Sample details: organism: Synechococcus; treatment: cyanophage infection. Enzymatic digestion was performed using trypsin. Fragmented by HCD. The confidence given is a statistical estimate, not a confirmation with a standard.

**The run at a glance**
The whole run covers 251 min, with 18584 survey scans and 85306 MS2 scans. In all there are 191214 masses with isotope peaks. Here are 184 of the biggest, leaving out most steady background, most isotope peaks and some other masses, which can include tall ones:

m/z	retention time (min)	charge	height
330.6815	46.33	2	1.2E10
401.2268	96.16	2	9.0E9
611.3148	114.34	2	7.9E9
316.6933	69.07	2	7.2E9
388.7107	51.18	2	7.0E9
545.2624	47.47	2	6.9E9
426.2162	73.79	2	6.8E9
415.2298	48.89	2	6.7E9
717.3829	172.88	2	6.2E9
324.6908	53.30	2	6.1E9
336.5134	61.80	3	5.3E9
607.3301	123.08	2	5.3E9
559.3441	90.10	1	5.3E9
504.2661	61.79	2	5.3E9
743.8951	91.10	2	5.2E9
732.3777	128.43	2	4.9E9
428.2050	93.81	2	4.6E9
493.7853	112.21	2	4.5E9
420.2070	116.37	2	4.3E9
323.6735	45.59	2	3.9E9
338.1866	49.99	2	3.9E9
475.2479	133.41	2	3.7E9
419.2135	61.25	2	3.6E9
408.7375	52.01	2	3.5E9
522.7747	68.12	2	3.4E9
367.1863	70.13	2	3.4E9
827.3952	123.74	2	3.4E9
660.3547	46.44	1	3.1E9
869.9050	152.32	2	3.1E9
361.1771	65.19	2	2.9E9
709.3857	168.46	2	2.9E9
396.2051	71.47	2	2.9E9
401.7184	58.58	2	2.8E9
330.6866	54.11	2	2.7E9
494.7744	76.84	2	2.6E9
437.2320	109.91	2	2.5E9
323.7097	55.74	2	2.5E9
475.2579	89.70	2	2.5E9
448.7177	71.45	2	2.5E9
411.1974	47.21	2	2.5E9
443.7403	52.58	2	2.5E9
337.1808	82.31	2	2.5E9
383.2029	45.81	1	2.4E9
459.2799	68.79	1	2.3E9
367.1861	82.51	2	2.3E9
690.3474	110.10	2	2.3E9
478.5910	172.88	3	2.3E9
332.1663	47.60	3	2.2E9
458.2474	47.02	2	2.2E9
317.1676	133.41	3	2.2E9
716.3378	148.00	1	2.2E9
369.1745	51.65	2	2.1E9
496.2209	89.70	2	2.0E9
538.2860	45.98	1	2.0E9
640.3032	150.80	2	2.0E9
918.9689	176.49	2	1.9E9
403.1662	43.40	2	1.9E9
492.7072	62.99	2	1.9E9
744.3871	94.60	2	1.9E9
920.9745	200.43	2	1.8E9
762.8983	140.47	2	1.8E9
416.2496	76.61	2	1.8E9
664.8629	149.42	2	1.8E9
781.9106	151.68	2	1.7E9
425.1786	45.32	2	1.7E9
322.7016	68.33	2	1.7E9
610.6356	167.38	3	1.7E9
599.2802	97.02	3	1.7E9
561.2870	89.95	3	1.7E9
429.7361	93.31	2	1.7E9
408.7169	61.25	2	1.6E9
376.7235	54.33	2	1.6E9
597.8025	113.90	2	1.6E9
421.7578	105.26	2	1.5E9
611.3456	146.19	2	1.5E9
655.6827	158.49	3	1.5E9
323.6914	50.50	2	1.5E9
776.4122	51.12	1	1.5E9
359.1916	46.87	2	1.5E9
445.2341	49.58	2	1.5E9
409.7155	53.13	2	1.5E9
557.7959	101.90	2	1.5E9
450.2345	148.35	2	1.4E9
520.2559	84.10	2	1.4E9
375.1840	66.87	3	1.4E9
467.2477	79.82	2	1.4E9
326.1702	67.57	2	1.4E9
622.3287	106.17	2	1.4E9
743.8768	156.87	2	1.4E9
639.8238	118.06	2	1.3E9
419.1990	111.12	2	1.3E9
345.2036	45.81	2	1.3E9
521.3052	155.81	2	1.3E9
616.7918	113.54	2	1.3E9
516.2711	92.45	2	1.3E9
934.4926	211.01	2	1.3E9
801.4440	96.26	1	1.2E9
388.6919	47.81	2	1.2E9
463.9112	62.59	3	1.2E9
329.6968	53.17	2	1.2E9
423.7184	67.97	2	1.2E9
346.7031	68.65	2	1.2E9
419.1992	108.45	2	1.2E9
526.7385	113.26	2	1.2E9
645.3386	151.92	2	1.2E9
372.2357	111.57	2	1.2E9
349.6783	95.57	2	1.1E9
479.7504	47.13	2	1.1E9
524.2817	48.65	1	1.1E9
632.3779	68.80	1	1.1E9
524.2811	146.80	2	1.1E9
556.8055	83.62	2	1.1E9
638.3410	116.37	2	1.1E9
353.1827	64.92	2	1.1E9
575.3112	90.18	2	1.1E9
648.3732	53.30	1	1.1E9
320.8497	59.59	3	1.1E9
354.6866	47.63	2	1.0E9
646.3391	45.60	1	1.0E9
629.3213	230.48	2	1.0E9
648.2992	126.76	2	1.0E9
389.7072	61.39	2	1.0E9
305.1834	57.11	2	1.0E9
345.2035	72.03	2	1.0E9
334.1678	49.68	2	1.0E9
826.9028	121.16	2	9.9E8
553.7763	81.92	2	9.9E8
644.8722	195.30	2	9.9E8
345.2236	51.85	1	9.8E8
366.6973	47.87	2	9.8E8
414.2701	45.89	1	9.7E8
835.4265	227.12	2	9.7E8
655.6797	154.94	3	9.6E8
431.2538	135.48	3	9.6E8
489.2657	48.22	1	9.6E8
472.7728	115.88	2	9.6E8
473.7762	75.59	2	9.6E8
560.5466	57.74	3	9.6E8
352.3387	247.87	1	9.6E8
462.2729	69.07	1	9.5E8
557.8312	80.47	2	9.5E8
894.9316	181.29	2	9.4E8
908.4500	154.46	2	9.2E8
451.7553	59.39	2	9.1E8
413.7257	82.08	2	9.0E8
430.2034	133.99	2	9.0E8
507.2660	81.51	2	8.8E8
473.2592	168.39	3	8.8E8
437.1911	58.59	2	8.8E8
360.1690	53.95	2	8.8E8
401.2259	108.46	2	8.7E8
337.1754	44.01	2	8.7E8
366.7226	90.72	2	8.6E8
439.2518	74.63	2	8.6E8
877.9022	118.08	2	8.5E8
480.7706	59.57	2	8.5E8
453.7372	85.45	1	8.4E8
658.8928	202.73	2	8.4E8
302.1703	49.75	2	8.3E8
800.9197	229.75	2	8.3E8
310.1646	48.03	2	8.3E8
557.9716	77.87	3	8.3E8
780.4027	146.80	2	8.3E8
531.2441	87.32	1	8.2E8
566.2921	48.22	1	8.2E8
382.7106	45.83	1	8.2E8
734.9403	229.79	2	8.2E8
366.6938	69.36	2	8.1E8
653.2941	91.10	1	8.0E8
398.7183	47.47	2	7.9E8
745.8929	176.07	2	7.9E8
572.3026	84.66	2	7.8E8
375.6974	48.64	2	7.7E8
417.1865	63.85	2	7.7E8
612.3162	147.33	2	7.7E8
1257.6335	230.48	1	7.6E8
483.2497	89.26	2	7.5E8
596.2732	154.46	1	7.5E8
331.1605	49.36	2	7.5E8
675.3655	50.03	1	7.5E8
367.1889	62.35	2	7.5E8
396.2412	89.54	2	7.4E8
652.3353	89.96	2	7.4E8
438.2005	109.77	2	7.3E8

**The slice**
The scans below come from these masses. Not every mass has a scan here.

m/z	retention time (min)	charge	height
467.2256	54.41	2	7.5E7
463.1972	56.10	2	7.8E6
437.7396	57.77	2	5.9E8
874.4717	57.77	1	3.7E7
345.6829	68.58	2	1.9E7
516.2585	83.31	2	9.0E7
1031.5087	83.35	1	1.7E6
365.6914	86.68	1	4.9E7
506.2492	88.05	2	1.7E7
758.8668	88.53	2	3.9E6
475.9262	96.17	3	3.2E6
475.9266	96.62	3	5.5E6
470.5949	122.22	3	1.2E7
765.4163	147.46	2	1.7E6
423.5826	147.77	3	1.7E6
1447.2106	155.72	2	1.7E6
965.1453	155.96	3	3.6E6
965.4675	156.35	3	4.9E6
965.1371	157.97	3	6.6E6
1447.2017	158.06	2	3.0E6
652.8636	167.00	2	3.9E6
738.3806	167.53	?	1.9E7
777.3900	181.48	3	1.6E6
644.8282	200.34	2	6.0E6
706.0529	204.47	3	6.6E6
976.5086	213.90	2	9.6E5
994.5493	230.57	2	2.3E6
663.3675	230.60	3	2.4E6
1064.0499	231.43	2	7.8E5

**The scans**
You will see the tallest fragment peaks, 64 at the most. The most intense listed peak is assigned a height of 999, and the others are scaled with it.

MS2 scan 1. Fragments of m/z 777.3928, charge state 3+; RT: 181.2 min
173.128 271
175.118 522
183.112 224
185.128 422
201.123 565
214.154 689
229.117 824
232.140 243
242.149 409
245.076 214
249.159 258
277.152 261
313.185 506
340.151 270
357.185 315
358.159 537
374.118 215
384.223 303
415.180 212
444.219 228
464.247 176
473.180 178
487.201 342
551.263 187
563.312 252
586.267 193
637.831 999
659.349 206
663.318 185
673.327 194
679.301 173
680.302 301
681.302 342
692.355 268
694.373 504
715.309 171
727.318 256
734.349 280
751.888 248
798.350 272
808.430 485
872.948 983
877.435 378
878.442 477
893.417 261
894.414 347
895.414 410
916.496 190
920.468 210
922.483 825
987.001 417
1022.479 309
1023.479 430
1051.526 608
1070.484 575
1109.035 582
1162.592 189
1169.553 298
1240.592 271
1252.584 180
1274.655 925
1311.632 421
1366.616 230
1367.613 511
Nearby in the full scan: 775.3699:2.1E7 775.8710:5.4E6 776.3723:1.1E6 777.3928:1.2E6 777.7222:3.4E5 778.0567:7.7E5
Suggested sequence: unidentified

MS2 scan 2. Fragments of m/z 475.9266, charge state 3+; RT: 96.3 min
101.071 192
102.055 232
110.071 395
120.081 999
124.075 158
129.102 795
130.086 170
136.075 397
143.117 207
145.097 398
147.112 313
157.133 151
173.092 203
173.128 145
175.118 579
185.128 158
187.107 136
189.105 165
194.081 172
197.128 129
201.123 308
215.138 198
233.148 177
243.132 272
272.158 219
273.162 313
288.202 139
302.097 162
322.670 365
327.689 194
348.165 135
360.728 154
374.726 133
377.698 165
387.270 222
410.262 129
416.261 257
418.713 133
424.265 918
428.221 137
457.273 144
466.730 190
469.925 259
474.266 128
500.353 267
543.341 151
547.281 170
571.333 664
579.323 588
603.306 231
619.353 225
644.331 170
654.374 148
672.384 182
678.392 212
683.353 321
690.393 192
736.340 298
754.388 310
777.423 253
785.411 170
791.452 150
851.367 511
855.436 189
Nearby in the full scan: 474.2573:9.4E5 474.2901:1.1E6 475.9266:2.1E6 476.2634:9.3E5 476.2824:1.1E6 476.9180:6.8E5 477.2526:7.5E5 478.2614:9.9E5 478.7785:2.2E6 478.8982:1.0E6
Suggested sequence: RVPAFTAGK(cam)M(ox)FK
Confidence: 0.40
Identified fragments: 147.112 (y1), 683.353 (y5), 754.388 (y6), 377.698 (y6^2), 855.436 (y7), 428.221 (y7^2), 424.265 (b4), 571.333 (b5), 672.384 (b6), 129.102 (y1-H2O), 130.086 (y1-NH3), 619.353 (y5-CH4SO), 690.393 (y6-CH4SO), 120.081 (b2-NH3^2), 654.374 (b6-H2O), 327.689 (b6-H2O^2), 543.341 (a5), 469.925 (p-H2O^3)

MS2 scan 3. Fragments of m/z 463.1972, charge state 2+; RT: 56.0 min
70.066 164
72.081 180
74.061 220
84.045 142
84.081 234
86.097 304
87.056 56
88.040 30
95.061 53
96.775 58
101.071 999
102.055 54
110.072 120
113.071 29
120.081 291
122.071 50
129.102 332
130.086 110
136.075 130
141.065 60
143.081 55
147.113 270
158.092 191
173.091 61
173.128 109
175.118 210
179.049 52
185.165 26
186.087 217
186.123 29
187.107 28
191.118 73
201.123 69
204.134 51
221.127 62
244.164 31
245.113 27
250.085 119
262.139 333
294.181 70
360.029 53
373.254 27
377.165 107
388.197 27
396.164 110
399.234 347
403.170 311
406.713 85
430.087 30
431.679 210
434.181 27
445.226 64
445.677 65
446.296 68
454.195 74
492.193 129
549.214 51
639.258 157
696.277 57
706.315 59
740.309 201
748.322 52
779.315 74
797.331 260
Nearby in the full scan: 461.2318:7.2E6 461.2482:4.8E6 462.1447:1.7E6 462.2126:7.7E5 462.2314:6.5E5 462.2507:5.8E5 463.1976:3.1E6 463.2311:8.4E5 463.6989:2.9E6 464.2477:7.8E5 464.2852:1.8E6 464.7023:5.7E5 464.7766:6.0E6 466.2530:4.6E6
Suggested sequence: (cam)-AGTFDDDK
Confidence: 0.85
Identified fragments: 147.113 (y1), 262.139 (y2), 377.165 (y3), 492.193 (y4), 639.258 (y5), 740.309 (y6), 797.331 (y7), 186.087 (b2), 129.102 (y1-H2O), 130.086 (y1-NH3), 245.113 (y2-NH3), 779.315 (y7-H2O), 101.071 (a1), 158.092 (a2), 454.195 (p-H2O^2), 74.061 (T immonium), 84.081 (K-NH3 immonium), 88.040 (D immonium), 120.081 (F immonium)

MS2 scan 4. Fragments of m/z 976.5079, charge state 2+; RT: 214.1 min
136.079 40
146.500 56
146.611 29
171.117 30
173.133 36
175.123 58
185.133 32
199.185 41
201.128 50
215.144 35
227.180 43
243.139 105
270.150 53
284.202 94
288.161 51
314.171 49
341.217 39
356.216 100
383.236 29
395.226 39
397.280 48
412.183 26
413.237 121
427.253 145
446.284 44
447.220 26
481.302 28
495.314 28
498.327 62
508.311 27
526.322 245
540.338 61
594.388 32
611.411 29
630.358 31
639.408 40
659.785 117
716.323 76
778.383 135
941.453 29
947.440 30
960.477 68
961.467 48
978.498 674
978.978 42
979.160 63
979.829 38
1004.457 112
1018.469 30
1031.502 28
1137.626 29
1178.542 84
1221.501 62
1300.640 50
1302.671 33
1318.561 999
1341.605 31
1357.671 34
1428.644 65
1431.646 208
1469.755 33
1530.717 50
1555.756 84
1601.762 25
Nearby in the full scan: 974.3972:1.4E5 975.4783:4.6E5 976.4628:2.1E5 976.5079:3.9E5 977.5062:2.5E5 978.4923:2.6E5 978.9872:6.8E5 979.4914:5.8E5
Suggested sequence: unidentified

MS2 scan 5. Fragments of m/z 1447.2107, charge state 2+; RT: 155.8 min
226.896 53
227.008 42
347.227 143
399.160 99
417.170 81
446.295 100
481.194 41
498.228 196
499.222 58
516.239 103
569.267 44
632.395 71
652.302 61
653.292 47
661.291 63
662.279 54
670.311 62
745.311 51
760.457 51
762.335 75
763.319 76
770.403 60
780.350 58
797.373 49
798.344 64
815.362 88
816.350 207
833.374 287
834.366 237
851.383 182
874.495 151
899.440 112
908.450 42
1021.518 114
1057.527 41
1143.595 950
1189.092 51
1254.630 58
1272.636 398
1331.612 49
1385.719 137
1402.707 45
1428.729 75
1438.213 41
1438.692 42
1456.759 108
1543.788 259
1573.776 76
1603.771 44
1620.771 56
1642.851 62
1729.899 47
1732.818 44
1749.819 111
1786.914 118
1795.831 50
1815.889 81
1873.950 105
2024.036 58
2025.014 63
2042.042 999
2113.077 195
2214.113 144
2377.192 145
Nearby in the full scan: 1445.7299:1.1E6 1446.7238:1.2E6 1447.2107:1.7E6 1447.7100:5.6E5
Suggested sequence: SNNTVYTAPASGSVSAIEPGDNGASVVTVK isolated at M+1
Confidence: 0.99
Identified fragments: 347.227 (y3), 446.295 (y4), 632.395 (y6), 760.457 (y8), 874.495 (y9), 1143.595 (y12), 1272.636 (y13), 1385.719 (y14), 1456.759 (y15), 1543.788 (y16), 1642.851 (y17), 1729.899 (y18), 1786.914 (y19), 1873.950 (y20), 2042.042 (y22), 1021.518 (y22^2), 2113.077 (y23), 2214.113 (y24), 2377.192 (y25), 1189.092 (y25^2), 417.170 (b4), 516.239 (b5), 780.350 (b7), 851.383 (b8), 1620.771 (b17), 1749.819 (b18), 1254.630 (y13-H2O), 2024.036 (y22-H2O), 2025.014 (y22-NH3), 399.160 (b4-H2O), 498.228 (b5-H2O), 661.291 (b6-H2O), 662.279 (b6-NH3), 762.335 (b7-H2O), 763.319 (b7-NH3), 833.374 (b8-H2O), 834.366 (b8-NH3), 1331.612 (b14-H2O)

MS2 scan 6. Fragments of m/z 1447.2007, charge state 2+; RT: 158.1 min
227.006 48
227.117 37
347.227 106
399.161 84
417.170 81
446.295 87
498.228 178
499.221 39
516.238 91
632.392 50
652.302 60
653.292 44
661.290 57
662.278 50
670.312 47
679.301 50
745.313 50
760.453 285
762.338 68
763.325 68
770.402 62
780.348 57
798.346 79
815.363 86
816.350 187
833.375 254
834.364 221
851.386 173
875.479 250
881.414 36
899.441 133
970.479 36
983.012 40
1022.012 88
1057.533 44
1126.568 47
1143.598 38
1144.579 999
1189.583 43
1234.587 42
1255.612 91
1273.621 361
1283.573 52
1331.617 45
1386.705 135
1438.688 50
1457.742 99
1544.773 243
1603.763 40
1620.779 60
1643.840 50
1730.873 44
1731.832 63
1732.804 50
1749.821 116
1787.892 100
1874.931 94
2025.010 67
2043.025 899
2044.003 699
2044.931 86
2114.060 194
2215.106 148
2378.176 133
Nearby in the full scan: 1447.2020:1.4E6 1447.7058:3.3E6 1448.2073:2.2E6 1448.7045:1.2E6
Suggested sequence: SNNTVYTAPASGSVSAIEPGDN(deam)GASVVTVK
Confidence: 0.99
Identified fragments: 347.227 (y3), 446.295 (y4), 632.392 (y6), 760.453 (y8), 875.479 (y9), 1144.579 (y12), 1273.621 (y13), 1386.705 (y14), 1457.742 (y15), 1544.773 (y16), 1643.840 (y17), 1730.873 (y18), 1787.892 (y19), 1874.931 (y20), 2043.025 (y22), 1022.012 (y22^2), 2114.060 (y23), 1057.533 (y23^2), 2215.106 (y24), 2378.176 (y25), 1189.583 (y25^2), 417.170 (b4), 516.238 (b5), 679.301 (b6), 780.348 (b7), 851.386 (b8), 1620.779 (b17), 1749.821 (b18), 1126.568 (y12-H2O), 1255.612 (y13-H2O), 2025.010 (y22-H2O), 399.161 (b4-H2O), 498.228 (b5-H2O), 661.290 (b6-H2O), 662.278 (b6-NH3), 762.338 (b7-H2O), 763.325 (b7-NH3), 833.375 (b8-H2O), 834.364 (b8-NH3), 1331.617 (b14-H2O), 1603.763 (b17-NH3), 1732.804 (b18-NH3), 1438.688 (p-NH3^2)

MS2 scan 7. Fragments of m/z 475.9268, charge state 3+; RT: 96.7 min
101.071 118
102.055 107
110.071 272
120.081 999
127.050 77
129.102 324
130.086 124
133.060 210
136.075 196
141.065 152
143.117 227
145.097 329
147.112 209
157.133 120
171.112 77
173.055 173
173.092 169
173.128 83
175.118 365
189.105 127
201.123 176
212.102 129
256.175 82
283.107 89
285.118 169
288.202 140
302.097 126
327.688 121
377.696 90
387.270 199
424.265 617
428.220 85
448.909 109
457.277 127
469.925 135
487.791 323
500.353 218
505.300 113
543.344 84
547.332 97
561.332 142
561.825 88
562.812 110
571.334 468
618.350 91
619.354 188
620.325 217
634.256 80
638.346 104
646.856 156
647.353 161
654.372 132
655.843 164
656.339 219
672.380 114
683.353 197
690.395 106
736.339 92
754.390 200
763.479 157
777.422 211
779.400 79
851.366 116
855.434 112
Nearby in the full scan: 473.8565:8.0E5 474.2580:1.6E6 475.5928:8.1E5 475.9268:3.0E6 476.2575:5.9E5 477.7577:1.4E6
Suggested sequence: RVPAFTAGK(cam)M(ox)FK
Confidence: 0.70
Identified fragments: 147.112 (y1), 683.353 (y5), 754.390 (y6), 377.696 (y6^2), 855.434 (y7), 428.220 (y7^2), 256.175 (b2), 424.265 (b4), 571.334 (b5), 672.380 (b6), 129.102 (y1-H2O), 130.086 (y1-NH3), 619.354 (y5-CH4SO), 690.395 (y6-CH4SO), 120.081 (b2-NH3^2), 654.372 (b6-H2O), 327.688 (b6-H2O^2), 469.925 (p-H2O^3)

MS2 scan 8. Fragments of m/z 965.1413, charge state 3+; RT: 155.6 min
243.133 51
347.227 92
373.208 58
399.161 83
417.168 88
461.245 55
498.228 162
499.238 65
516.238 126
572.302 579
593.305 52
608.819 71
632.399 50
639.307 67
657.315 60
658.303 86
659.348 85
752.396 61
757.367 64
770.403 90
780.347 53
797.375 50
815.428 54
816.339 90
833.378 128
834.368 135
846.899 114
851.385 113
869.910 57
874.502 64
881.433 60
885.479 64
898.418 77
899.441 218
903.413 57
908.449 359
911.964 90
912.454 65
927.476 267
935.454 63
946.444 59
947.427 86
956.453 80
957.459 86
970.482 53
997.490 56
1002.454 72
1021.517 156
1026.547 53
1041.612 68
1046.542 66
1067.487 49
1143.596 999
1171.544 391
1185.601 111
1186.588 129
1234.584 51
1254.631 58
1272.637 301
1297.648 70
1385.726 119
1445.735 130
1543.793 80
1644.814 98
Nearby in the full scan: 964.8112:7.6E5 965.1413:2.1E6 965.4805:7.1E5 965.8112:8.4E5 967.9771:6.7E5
Suggested sequence: SNNTVYTAPASGSVSAIEPGDNGASVVTVK isolated at M+1
Confidence: 0.90
Identified fragments: 347.227 (y3), 632.399 (y6), 874.502 (y9), 1046.542 (y11), 1143.596 (y12), 572.302 (y12^2), 1272.637 (y13), 1385.726 (y14), 1543.793 (y16), 1021.517 (y22^2), 417.168 (b4), 516.238 (b5), 780.347 (b7), 851.385 (b8), 1254.631 (y13-H2O), 399.161 (b4-H2O), 498.228 (b5-H2O), 833.378 (b8-H2O), 834.368 (b8-NH3), 1002.454 (b10-NH3), 243.133 (int. IE)

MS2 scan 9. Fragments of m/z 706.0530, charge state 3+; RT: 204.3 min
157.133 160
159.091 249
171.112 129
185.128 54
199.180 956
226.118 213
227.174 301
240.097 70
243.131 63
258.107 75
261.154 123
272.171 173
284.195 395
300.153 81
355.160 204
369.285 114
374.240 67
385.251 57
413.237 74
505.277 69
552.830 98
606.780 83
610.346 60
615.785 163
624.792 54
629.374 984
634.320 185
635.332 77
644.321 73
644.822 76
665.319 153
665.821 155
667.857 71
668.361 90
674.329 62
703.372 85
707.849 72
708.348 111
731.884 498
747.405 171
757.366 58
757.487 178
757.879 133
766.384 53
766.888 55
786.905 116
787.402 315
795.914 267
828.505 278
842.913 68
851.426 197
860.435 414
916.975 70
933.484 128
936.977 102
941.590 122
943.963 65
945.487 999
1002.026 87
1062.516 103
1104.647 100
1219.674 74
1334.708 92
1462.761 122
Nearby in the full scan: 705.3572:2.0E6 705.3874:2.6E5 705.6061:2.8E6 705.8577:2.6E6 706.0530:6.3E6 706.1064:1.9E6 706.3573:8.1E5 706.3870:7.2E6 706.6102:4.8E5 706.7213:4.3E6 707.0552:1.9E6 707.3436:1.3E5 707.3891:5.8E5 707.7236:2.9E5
Suggested sequence: IIGLEQGADDYLGK(me)PFLPR
Confidence: 0.90
Identified fragments: 272.171 (y2), 385.251 (y3), 629.374 (y5), 828.505 (y7), 941.590 (y8), 1104.647 (y9), 552.830 (y9^2), 1219.674 (y10), 610.346 (y10^2), 1334.708 (y11), 667.857 (y11^2), 703.372 (y12^2), 1462.761 (y13), 731.884 (y13^2), 795.914 (y14^2), 860.435 (y15^2), 916.975 (y16^2), 945.487 (y17^2), 1002.026 (y18^2), 227.174 (b2), 284.195 (b3), 786.905 (y14-H2O^2), 787.402 (y14-NH3^2), 851.426 (y15-H2O^2), 936.977 (y17-NH3^2), 199.180 (a2), 171.112 (int. IG), 240.097 (int. EQ-H2O), 243.131 (int. LE), 258.107 (int. EQ), 300.153 (int. GLE), 413.237 (int. IGLE), 668.361 (y11^2 M+1)

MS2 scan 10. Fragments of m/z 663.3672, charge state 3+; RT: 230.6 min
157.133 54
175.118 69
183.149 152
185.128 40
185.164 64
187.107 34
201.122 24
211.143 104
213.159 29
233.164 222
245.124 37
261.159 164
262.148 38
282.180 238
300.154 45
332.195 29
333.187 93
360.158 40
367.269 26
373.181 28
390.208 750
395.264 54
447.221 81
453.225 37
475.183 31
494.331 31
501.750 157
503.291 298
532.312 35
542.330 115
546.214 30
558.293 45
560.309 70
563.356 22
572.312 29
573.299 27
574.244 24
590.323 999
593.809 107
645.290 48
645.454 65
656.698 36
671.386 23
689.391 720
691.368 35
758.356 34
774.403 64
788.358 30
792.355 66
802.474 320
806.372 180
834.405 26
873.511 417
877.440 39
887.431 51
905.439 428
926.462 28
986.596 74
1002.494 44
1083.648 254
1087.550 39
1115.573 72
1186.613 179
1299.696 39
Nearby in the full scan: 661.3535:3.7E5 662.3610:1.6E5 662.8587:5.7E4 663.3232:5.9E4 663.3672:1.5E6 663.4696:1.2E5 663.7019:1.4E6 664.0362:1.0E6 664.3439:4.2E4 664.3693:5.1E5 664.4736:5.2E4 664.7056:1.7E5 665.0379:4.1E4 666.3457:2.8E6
Suggested sequence: FLADLMDVPIAIVSLGASR
Confidence: 0.99
Identified fragments: 175.118 (y1), 262.148 (y2), 333.187 (y3), 390.208 (y4), 503.291 (y5), 590.323 (y6), 689.391 (y7), 802.474 (y8), 873.511 (y9), 986.596 (y10), 1083.648 (y11), 542.330 (y11^2), 261.159 (b2), 332.195 (b3), 447.221 (b4), 560.309 (b5), 806.372 (b7), 905.439 (b8), 1002.494 (b9), 1115.573 (b10), 1186.613 (b11), 1299.696 (b12), 245.124 (y2-NH3), 373.181 (y4-NH3), 572.312 (y6-H2O), 573.299 (y6-NH3), 671.386 (y7-H2O), 788.358 (b7-H2O), 887.431 (b8-H2O), 233.164 (a2), 532.312 (a5), 877.440 (a8), 157.133 (int. LA-CO), 183.149 (int. PI-CO), 185.128 (int. LA), 185.164 (int. IV-CO), 187.107 (int. VS), 201.122 (int. SL), 211.143 (int. PI), 213.159 (int. IV), 282.180 (int. PIA), 300.154 (int. LAD), 360.158 (int. DLM), 395.264 (int. PIAI), 475.183 (int. DLMD), 494.331 (int. PIAIV)

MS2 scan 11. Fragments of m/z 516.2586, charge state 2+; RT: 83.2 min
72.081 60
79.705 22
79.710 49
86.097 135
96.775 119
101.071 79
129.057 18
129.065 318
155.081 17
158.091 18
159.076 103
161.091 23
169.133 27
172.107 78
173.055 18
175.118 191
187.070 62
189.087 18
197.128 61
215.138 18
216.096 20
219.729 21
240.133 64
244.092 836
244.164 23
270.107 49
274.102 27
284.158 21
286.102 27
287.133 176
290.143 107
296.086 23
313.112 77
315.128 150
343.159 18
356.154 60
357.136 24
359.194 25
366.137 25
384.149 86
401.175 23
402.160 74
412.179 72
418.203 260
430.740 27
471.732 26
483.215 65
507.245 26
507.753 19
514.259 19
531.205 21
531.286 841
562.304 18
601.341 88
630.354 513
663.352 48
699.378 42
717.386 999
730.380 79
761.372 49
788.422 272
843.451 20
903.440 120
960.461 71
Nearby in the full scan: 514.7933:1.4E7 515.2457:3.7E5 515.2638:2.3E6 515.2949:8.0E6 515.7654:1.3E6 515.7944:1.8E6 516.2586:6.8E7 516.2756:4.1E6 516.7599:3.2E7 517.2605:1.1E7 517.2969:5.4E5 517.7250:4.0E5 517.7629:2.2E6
Suggested sequence: AGDASVLQDR
Confidence: 0.99
Identified fragments: 175.118 (y1), 290.143 (y2), 418.203 (y3), 531.286 (y4), 630.354 (y5), 717.386 (y6), 359.194 (y6^2), 788.422 (y7), 903.440 (y8), 960.461 (y9), 129.065 (b2), 244.092 (b3), 315.128 (b4), 402.160 (b5), 158.091 (y1-NH3), 401.175 (y3-NH3), 514.259 (y4-NH3), 699.378 (y6-H2O), 471.732 (y9-H2O^2), 384.149 (b5-H2O), 483.215 (b6-H2O), 101.071 (a2), 216.096 (a3), 287.133 (a4), 159.076 (int. AS), 173.055 (int. GD), 187.070 (int. DA), 274.102 (int. DAS), 72.081 (V immonium), 86.097 (L/I immonium)

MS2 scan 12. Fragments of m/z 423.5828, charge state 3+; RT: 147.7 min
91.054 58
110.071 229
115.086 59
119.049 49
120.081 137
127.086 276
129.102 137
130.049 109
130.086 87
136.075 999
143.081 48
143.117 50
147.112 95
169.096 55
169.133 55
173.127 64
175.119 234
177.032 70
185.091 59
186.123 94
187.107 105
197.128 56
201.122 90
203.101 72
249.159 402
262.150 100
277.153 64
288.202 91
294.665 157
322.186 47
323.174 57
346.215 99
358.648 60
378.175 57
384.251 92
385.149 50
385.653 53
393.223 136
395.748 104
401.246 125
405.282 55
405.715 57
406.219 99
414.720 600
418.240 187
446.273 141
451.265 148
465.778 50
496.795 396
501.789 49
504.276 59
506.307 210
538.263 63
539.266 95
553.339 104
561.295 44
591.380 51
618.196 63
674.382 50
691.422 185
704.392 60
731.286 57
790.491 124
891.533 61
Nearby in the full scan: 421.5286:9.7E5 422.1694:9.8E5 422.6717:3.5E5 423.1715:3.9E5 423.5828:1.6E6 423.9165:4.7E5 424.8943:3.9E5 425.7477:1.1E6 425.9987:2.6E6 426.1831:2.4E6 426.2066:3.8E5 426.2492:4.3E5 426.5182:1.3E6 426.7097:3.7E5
Suggested sequence: YLTTVK(cam)IAFR
Confidence: 0.90
Identified fragments: 175.119 (y1), 322.186 (y2), 393.223 (y3), 506.307 (y4), 691.422 (y5), 346.215 (y5^2), 790.491 (y6), 395.748 (y6^2), 891.533 (y7), 446.273 (y7^2), 496.795 (y8^2), 553.339 (y9^2), 277.153 (b2), 249.159 (a2), 173.127 (int. TV-CO), 185.091 (int. TT-H2O), 201.122 (int. TV), 203.101 (int. TT), 120.081 (F immonium), 136.075 (Y immonium)

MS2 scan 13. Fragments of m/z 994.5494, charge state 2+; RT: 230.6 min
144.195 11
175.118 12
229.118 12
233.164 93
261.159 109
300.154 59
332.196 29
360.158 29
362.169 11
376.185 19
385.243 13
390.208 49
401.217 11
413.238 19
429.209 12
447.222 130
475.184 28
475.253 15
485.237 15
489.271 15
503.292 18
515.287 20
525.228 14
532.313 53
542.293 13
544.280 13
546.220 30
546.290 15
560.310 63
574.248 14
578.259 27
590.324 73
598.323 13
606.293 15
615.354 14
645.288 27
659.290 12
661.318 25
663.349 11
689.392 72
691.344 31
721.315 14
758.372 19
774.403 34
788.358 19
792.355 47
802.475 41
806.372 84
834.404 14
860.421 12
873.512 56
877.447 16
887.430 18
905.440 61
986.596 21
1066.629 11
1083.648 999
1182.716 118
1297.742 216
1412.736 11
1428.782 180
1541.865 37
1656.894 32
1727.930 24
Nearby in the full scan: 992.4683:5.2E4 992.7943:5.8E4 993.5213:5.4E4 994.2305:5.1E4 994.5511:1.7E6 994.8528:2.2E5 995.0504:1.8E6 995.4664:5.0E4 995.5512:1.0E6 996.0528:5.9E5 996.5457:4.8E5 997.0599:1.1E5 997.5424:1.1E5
The same neutral mass as scan 10, at another charge and at about the same time. Shared peaks include scan 10's y4, y5, y6, y7, y8, y9, y10 and y11.
Suggested sequence: FLADLMDVPIAIVSLGASR
Confidence: 0.99
Identified fragments: 175.118 (y1), 390.208 (y4), 503.292 (y5), 590.324 (y6), 689.392 (y7), 802.475 (y8), 873.512 (y9), 986.596 (y10), 1083.648 (y11), 1182.716 (y12), 1297.742 (y13), 1428.782 (y14), 1541.865 (y15), 1656.894 (y16), 1727.930 (y17), 261.159 (b2), 332.196 (b3), 447.222 (b4), 560.310 (b5), 691.344 (b6), 806.372 (b7), 905.440 (b8), 1066.629 (y11-NH3), 429.209 (b4-H2O), 542.293 (b5-H2O), 788.358 (b7-H2O), 887.430 (b8-H2O), 233.164 (a2), 532.313 (a5), 663.349 (a6), 877.447 (a8), 229.118 (int. DL), 300.154 (int. LAD), 360.158 (int. DLM), 413.238 (int. LADL), 475.184 (int. DLMD)

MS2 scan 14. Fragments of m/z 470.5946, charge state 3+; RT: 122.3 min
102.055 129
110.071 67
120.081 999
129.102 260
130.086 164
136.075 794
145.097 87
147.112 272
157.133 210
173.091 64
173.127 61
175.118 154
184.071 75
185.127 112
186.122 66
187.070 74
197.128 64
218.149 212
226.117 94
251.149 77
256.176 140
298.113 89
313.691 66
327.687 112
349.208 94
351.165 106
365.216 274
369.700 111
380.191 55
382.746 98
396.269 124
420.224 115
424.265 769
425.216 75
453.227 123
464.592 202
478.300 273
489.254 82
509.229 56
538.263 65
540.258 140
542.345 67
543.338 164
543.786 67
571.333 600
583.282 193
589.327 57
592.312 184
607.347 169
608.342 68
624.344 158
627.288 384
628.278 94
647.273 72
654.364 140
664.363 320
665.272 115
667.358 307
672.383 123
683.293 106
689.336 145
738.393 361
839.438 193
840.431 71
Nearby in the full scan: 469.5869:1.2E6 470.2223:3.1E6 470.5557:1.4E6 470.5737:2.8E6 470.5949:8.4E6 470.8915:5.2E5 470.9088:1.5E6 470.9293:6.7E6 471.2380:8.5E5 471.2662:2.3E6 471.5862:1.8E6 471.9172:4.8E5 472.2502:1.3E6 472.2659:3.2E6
Suggested sequence: RVPAFTAGK(cam)MFK
Confidence: 0.70
Identified fragments: 147.112 (y1), 425.216 (y3), 667.358 (y5), 738.393 (y6), 369.700 (y6^2), 839.438 (y7), 420.224 (y7^2), 256.176 (b2), 424.265 (b4), 571.333 (b5), 672.383 (b6), 129.102 (y1-H2O), 130.086 (y1-NH3), 120.081 (b2-NH3^2), 654.364 (b6-H2O), 327.687 (b6-H2O^2), 396.269 (a4), 543.338 (a5), 464.592 (p-H2O^3), 145.097 (int. TA-CO), 173.091 (int. TA), 197.128 (int. VP)

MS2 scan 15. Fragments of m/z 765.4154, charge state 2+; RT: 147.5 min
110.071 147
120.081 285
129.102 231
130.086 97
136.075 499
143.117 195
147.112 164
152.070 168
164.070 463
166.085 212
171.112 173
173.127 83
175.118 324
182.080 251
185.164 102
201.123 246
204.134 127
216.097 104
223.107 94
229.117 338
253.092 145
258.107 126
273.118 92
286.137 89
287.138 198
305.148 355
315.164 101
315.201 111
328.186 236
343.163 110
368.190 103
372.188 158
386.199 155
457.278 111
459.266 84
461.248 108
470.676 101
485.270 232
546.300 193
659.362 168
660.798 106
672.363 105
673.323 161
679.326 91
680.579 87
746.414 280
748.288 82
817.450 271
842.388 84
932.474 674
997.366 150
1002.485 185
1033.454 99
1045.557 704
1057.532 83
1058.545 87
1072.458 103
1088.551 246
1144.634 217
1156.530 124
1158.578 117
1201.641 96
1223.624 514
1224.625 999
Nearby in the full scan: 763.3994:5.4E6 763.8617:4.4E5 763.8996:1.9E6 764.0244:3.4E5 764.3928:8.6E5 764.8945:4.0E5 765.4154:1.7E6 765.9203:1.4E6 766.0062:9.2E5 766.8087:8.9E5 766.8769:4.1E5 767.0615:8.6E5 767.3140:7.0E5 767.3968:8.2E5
Suggested sequence: LGSQVIDASLSGQVR
Confidence: 0.99
Identified fragments: 175.118 (y1), 459.266 (y4), 546.300 (y5), 746.414 (y7), 817.450 (y8), 932.474 (y9), 1045.557 (y10), 1144.634 (y11), 171.112 (b2), 386.199 (b4), 485.270 (b5), 368.190 (b4-H2O), 143.117 (a2), 457.278 (a5), 273.118 (int. GSQ), 315.164 (int. SQV), 328.186 (int. VID), 372.188 (int. GSQV)

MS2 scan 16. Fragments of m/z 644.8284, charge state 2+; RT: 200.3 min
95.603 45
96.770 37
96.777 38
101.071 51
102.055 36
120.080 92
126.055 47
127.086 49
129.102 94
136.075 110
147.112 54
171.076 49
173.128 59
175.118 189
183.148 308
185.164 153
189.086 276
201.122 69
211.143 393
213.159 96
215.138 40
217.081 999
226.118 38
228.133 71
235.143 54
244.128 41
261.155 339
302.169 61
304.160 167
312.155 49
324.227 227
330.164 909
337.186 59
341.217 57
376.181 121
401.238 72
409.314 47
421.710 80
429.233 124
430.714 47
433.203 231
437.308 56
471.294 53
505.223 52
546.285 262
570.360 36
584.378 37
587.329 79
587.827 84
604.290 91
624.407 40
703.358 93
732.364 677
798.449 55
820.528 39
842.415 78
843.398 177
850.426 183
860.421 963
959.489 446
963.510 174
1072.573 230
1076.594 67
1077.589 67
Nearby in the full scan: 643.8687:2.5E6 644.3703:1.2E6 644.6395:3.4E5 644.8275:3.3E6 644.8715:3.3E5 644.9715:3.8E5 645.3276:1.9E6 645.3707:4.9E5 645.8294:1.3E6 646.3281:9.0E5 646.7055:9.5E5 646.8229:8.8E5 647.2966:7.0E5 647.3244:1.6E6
Suggested sequence: SELVQWLEER
Confidence: 0.99
Identified fragments: 175.118 (y1), 304.160 (y2), 433.203 (y3), 546.285 (y4), 732.364 (y5), 860.421 (y6), 430.714 (y6^2), 959.489 (y7), 1072.573 (y8), 217.081 (b2), 330.164 (b3), 429.233 (b4), 842.415 (y6-H2O), 843.398 (y6-NH3), 421.710 (y6-H2O^2), 312.155 (b3-H2O), 189.086 (a2), 302.169 (a3), 401.238 (a4), 185.164 (int. LV-CO), 213.159 (int. LV), 228.133 (int. VQ), 341.217 (int. LVQ), 101.071 (Q immonium), 102.055 (E immonium)

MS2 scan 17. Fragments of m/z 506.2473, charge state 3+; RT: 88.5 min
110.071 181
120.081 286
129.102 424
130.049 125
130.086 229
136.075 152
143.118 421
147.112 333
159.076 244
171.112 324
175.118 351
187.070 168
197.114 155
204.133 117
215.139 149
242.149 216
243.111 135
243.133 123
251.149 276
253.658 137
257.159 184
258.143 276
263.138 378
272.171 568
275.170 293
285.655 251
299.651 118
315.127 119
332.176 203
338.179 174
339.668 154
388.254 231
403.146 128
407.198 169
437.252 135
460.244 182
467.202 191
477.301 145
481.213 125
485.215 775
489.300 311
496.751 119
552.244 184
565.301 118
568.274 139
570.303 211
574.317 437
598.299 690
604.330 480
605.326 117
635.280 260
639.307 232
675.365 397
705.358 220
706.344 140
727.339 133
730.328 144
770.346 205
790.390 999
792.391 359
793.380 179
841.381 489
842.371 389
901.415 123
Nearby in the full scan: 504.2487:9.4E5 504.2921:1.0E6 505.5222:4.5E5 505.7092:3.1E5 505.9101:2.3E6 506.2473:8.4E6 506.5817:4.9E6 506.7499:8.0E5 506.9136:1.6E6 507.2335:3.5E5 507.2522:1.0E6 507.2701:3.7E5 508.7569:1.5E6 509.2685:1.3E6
Suggested sequence: NHGTAATASMADQLK isolated at M+1
Confidence: 0.80
Lower-ranked matches: NHGTAATASMADLQK isolated at M+1, 0.15
The peaks leave doubt about the order of one residue pair.
Identified fragments for the leading candidate: 147.112 (y1), 388.254 (y3), 574.317 (y5), 705.358 (y6), 792.391 (y7), 481.213 (b5), 552.244 (b6), 129.102 (y1-H2O), 130.086 (y1-NH3), 110.071 (H immonium)

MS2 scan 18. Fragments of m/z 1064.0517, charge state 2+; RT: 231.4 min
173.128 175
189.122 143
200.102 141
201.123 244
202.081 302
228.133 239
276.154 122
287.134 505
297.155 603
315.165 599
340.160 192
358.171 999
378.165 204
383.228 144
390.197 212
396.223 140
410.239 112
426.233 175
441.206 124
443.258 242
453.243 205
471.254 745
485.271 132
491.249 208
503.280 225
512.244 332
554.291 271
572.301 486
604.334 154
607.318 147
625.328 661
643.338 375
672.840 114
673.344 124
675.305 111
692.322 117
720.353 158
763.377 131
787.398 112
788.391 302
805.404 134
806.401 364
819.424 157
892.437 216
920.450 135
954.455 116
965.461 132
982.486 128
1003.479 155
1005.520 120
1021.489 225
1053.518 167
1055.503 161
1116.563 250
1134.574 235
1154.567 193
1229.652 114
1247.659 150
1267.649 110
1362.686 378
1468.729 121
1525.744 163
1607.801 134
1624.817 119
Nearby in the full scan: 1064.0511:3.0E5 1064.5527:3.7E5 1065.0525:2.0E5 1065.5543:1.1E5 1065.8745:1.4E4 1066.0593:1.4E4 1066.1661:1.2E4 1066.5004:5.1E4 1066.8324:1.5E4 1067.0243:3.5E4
Suggested sequence: SAQALTAYNTLLDYVINSLG
Confidence: 0.99
Identified fragments: 189.122 (y2), 276.154 (y3), 390.197 (y4), 503.280 (y5), 287.134 (b3), 358.171 (b4), 471.254 (b5), 572.301 (b6), 643.338 (b7), 806.401 (b8), 920.450 (b9), 1021.489 (b10), 1134.574 (b11), 1247.659 (b12), 1362.686 (b13), 1525.744 (b14), 1624.817 (b15), 485.271 (y5-H2O), 340.160 (b4-H2O), 453.243 (b5-H2O), 554.291 (b6-H2O), 625.328 (b7-H2O), 788.391 (b8-H2O), 1003.479 (b10-H2O), 1116.563 (b11-H2O), 1229.652 (b12-H2O), 1607.801 (b15-NH3), 443.258 (a5), 173.128 (int. SL-CO), 200.102 (int. AQ), 201.123 (int. SL), 202.081 (int. NS), 228.133 (int. IN), 297.155 (int. INS-H2O), 315.165 (int. INS), 378.165 (int. DYV), 491.249 (int. LDYV)

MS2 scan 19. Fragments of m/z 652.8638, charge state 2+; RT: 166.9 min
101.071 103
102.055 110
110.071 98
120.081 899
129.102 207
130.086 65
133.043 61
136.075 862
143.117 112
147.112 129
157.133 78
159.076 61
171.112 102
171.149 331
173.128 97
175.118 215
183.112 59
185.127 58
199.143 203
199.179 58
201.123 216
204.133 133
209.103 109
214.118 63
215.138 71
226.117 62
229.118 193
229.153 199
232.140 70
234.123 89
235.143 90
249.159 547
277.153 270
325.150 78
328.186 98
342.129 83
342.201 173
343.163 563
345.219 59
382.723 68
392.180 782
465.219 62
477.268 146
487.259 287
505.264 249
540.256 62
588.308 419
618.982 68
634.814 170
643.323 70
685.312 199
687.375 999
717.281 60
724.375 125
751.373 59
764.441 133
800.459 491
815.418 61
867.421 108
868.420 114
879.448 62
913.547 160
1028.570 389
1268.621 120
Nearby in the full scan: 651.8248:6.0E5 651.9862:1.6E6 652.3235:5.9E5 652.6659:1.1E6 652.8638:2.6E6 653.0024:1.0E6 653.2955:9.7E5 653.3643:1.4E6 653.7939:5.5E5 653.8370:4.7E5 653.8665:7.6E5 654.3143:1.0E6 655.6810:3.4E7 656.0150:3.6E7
Suggested sequence: YLDLIVTPQSR
Confidence: 0.99
Identified fragments: 175.118 (y1), 487.259 (y4), 588.308 (y5), 687.375 (y6), 800.459 (y7), 913.547 (y8), 1028.570 (y9), 277.153 (b2), 392.180 (b3), 505.264 (b4), 249.159 (a2), 477.268 (a4), 173.128 (int. VT-CO), 183.112 (int. VT-H2O), 201.123 (int. VT), 226.117 (int. PQ), 229.118 (int. LD), 342.201 (int. LDL), 101.071 (Q immonium), 136.075 (Y immonium)

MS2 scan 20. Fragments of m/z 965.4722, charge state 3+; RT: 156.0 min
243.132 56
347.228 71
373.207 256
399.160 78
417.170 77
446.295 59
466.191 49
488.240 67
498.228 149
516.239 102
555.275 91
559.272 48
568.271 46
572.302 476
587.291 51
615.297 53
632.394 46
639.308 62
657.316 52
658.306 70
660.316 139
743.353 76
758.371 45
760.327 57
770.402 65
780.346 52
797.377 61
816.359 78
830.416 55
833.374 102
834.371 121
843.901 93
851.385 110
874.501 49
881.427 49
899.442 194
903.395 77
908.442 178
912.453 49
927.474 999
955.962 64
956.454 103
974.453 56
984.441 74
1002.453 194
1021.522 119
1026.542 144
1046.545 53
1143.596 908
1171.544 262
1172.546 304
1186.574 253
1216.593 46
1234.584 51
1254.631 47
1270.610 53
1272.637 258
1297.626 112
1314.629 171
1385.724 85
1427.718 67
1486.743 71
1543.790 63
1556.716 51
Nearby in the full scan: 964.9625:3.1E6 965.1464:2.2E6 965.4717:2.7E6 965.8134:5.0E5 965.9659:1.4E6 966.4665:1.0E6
Suggested sequence: SNNTVYTAPASGSVSAIEPGDNGASVVTVK isolated at M+2
Confidence: 0.90
Identified fragments: 347.228 (y3), 446.295 (y4), 632.394 (y6), 874.501 (y9), 1046.545 (y11), 1143.596 (y12), 572.302 (y12^2), 1272.637 (y13), 1385.724 (y14), 1543.790 (y16), 1021.522 (y22^2), 417.170 (b4), 516.239 (b5), 780.346 (b7), 851.385 (b8), 1254.631 (y13-H2O), 399.160 (b4-H2O), 498.228 (b5-H2O), 833.374 (b8-H2O), 1002.453 (b10-NH3), 834.371 (b8-H2O M+1)

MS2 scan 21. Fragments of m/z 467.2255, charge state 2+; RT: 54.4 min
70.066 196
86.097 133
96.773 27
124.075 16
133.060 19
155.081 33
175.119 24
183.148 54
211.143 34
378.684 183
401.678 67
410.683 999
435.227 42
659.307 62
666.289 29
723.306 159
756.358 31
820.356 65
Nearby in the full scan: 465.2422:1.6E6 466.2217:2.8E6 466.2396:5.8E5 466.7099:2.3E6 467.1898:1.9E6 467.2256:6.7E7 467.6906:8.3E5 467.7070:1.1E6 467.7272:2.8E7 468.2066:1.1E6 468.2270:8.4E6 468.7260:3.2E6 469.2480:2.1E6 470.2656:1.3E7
Suggested sequence: LPGSQM(ox)ER
Confidence: 0.99
Identified fragments: 175.119 (y1), 666.289 (y5), 723.306 (y6), 820.356 (y7), 410.683 (y7^2), 211.143 (b2), 659.307 (y6-CH4SO), 756.358 (y7-CH4SO), 378.684 (y7-CH4SO^2), 401.678 (y7-H2O^2), 183.148 (a2), 435.227 (p-CH4SO^2), 155.081 (int. PG), 70.066 (P immonium), 86.097 (L/I immonium)

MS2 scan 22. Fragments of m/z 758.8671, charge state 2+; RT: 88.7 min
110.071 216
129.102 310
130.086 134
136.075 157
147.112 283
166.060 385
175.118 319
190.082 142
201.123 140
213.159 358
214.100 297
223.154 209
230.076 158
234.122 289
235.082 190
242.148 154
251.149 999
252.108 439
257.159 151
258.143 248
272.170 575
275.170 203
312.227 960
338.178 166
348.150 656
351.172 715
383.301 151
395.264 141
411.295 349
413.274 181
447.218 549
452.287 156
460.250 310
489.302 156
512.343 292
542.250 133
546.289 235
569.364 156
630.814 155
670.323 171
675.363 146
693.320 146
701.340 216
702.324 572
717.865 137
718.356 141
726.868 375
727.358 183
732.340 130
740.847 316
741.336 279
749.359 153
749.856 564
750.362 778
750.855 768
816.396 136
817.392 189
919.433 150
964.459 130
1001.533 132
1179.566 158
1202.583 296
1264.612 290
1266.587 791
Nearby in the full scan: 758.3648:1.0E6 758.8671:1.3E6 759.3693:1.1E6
Suggested sequence: NHGTAATASMADQLK isolated at M+1
Confidence: 0.70
Lower-ranked matches: NHGTAATASMADLQK isolated at M+1, 0.05
The peaks leave doubt about the order of one residue pair.
Identified fragments for the leading candidate: 147.112 (y1), 1264.612 (y13), 701.340 (y14^2), 252.108 (b2), 129.102 (y1-H2O), 130.086 (y1-NH3), 235.082 (b2-NH3), 749.359 (p-H2O^2), 110.071 (H immonium), 749.856 (p-H2O^2 M+1), 750.362 (p-H2O^2 M+2)

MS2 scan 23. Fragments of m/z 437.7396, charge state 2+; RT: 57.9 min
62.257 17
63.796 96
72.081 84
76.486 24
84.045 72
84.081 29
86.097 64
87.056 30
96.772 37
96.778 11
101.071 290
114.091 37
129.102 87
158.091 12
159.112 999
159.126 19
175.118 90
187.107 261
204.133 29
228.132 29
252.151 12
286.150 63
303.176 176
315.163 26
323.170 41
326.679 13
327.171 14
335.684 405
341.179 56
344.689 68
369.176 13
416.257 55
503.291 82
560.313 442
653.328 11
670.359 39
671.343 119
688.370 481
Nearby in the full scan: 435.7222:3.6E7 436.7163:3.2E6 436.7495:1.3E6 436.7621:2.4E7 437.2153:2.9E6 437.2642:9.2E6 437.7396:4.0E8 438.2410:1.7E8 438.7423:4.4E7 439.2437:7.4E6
Suggested sequence: SVQGSIQR
Confidence: 0.99
Identified fragments: 175.118 (y1), 303.176 (y2), 416.257 (y3), 503.291 (y4), 252.151 (y4^2), 560.313 (y5), 688.370 (y6), 344.689 (y6^2), 187.107 (b2), 315.163 (b3), 158.091 (y1-NH3), 286.150 (y2-NH3), 670.359 (y6-H2O), 671.343 (y6-NH3), 335.684 (y6-H2O^2), 159.112 (a2), 228.132 (int. VQ), 72.081 (V immonium), 84.045 (Q-NH3 immonium), 86.097 (L/I immonium), 101.071 (Q immonium)

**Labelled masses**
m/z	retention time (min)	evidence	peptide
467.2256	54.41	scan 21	LPGSQM(ox)ER
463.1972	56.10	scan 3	(cam)-AGTFDDDK
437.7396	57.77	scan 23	SVQGSIQR
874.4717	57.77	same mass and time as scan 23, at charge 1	SVQGSIQR
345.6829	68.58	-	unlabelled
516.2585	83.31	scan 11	AGDASVLQDR
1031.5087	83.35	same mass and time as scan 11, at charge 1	AGDASVLQDR
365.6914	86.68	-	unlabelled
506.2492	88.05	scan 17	NHGTAATASMADQLK isolated at M+1 (uncertain)
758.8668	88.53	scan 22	NHGTAATASMADQLK isolated at M+1 (uncertain)
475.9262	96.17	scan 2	RVPAFTAGK(cam)M(ox)FK (only a guess)
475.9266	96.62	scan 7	RVPAFTAGK(cam)M(ox)FK (uncertain)
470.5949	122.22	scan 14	RVPAFTAGK(cam)MFK (uncertain)
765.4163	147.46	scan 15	LGSQVIDASLSGQVR
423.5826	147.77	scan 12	YLTTVK(cam)IAFR
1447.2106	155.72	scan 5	SNNTVYTAPASGSVSAIEPGDNGASVVTVK isolated at M+1
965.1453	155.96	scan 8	SNNTVYTAPASGSVSAIEPGDNGASVVTVK isolated at M+1
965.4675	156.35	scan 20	SNNTVYTAPASGSVSAIEPGDNGASVVTVK isolated at M+2
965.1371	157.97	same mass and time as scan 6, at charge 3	SNNTVYTAPASGSVSAIEPGDN(deam)GASVVTVK
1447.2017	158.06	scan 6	SNNTVYTAPASGSVSAIEPGDN(deam)GASVVTVK
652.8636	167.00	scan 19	YLDLIVTPQSR
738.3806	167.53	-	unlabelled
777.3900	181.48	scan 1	unlabelled
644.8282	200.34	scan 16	SELVQWLEER
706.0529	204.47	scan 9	IIGLEQGADDYLGK(me)PFLPR
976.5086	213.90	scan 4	unlabelled
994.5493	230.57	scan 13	FLADLMDVPIAIVSLGASR
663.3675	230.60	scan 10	FLADLMDVPIAIVSLGASR
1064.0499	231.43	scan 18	SAQALTAYNTLLDYVINSLG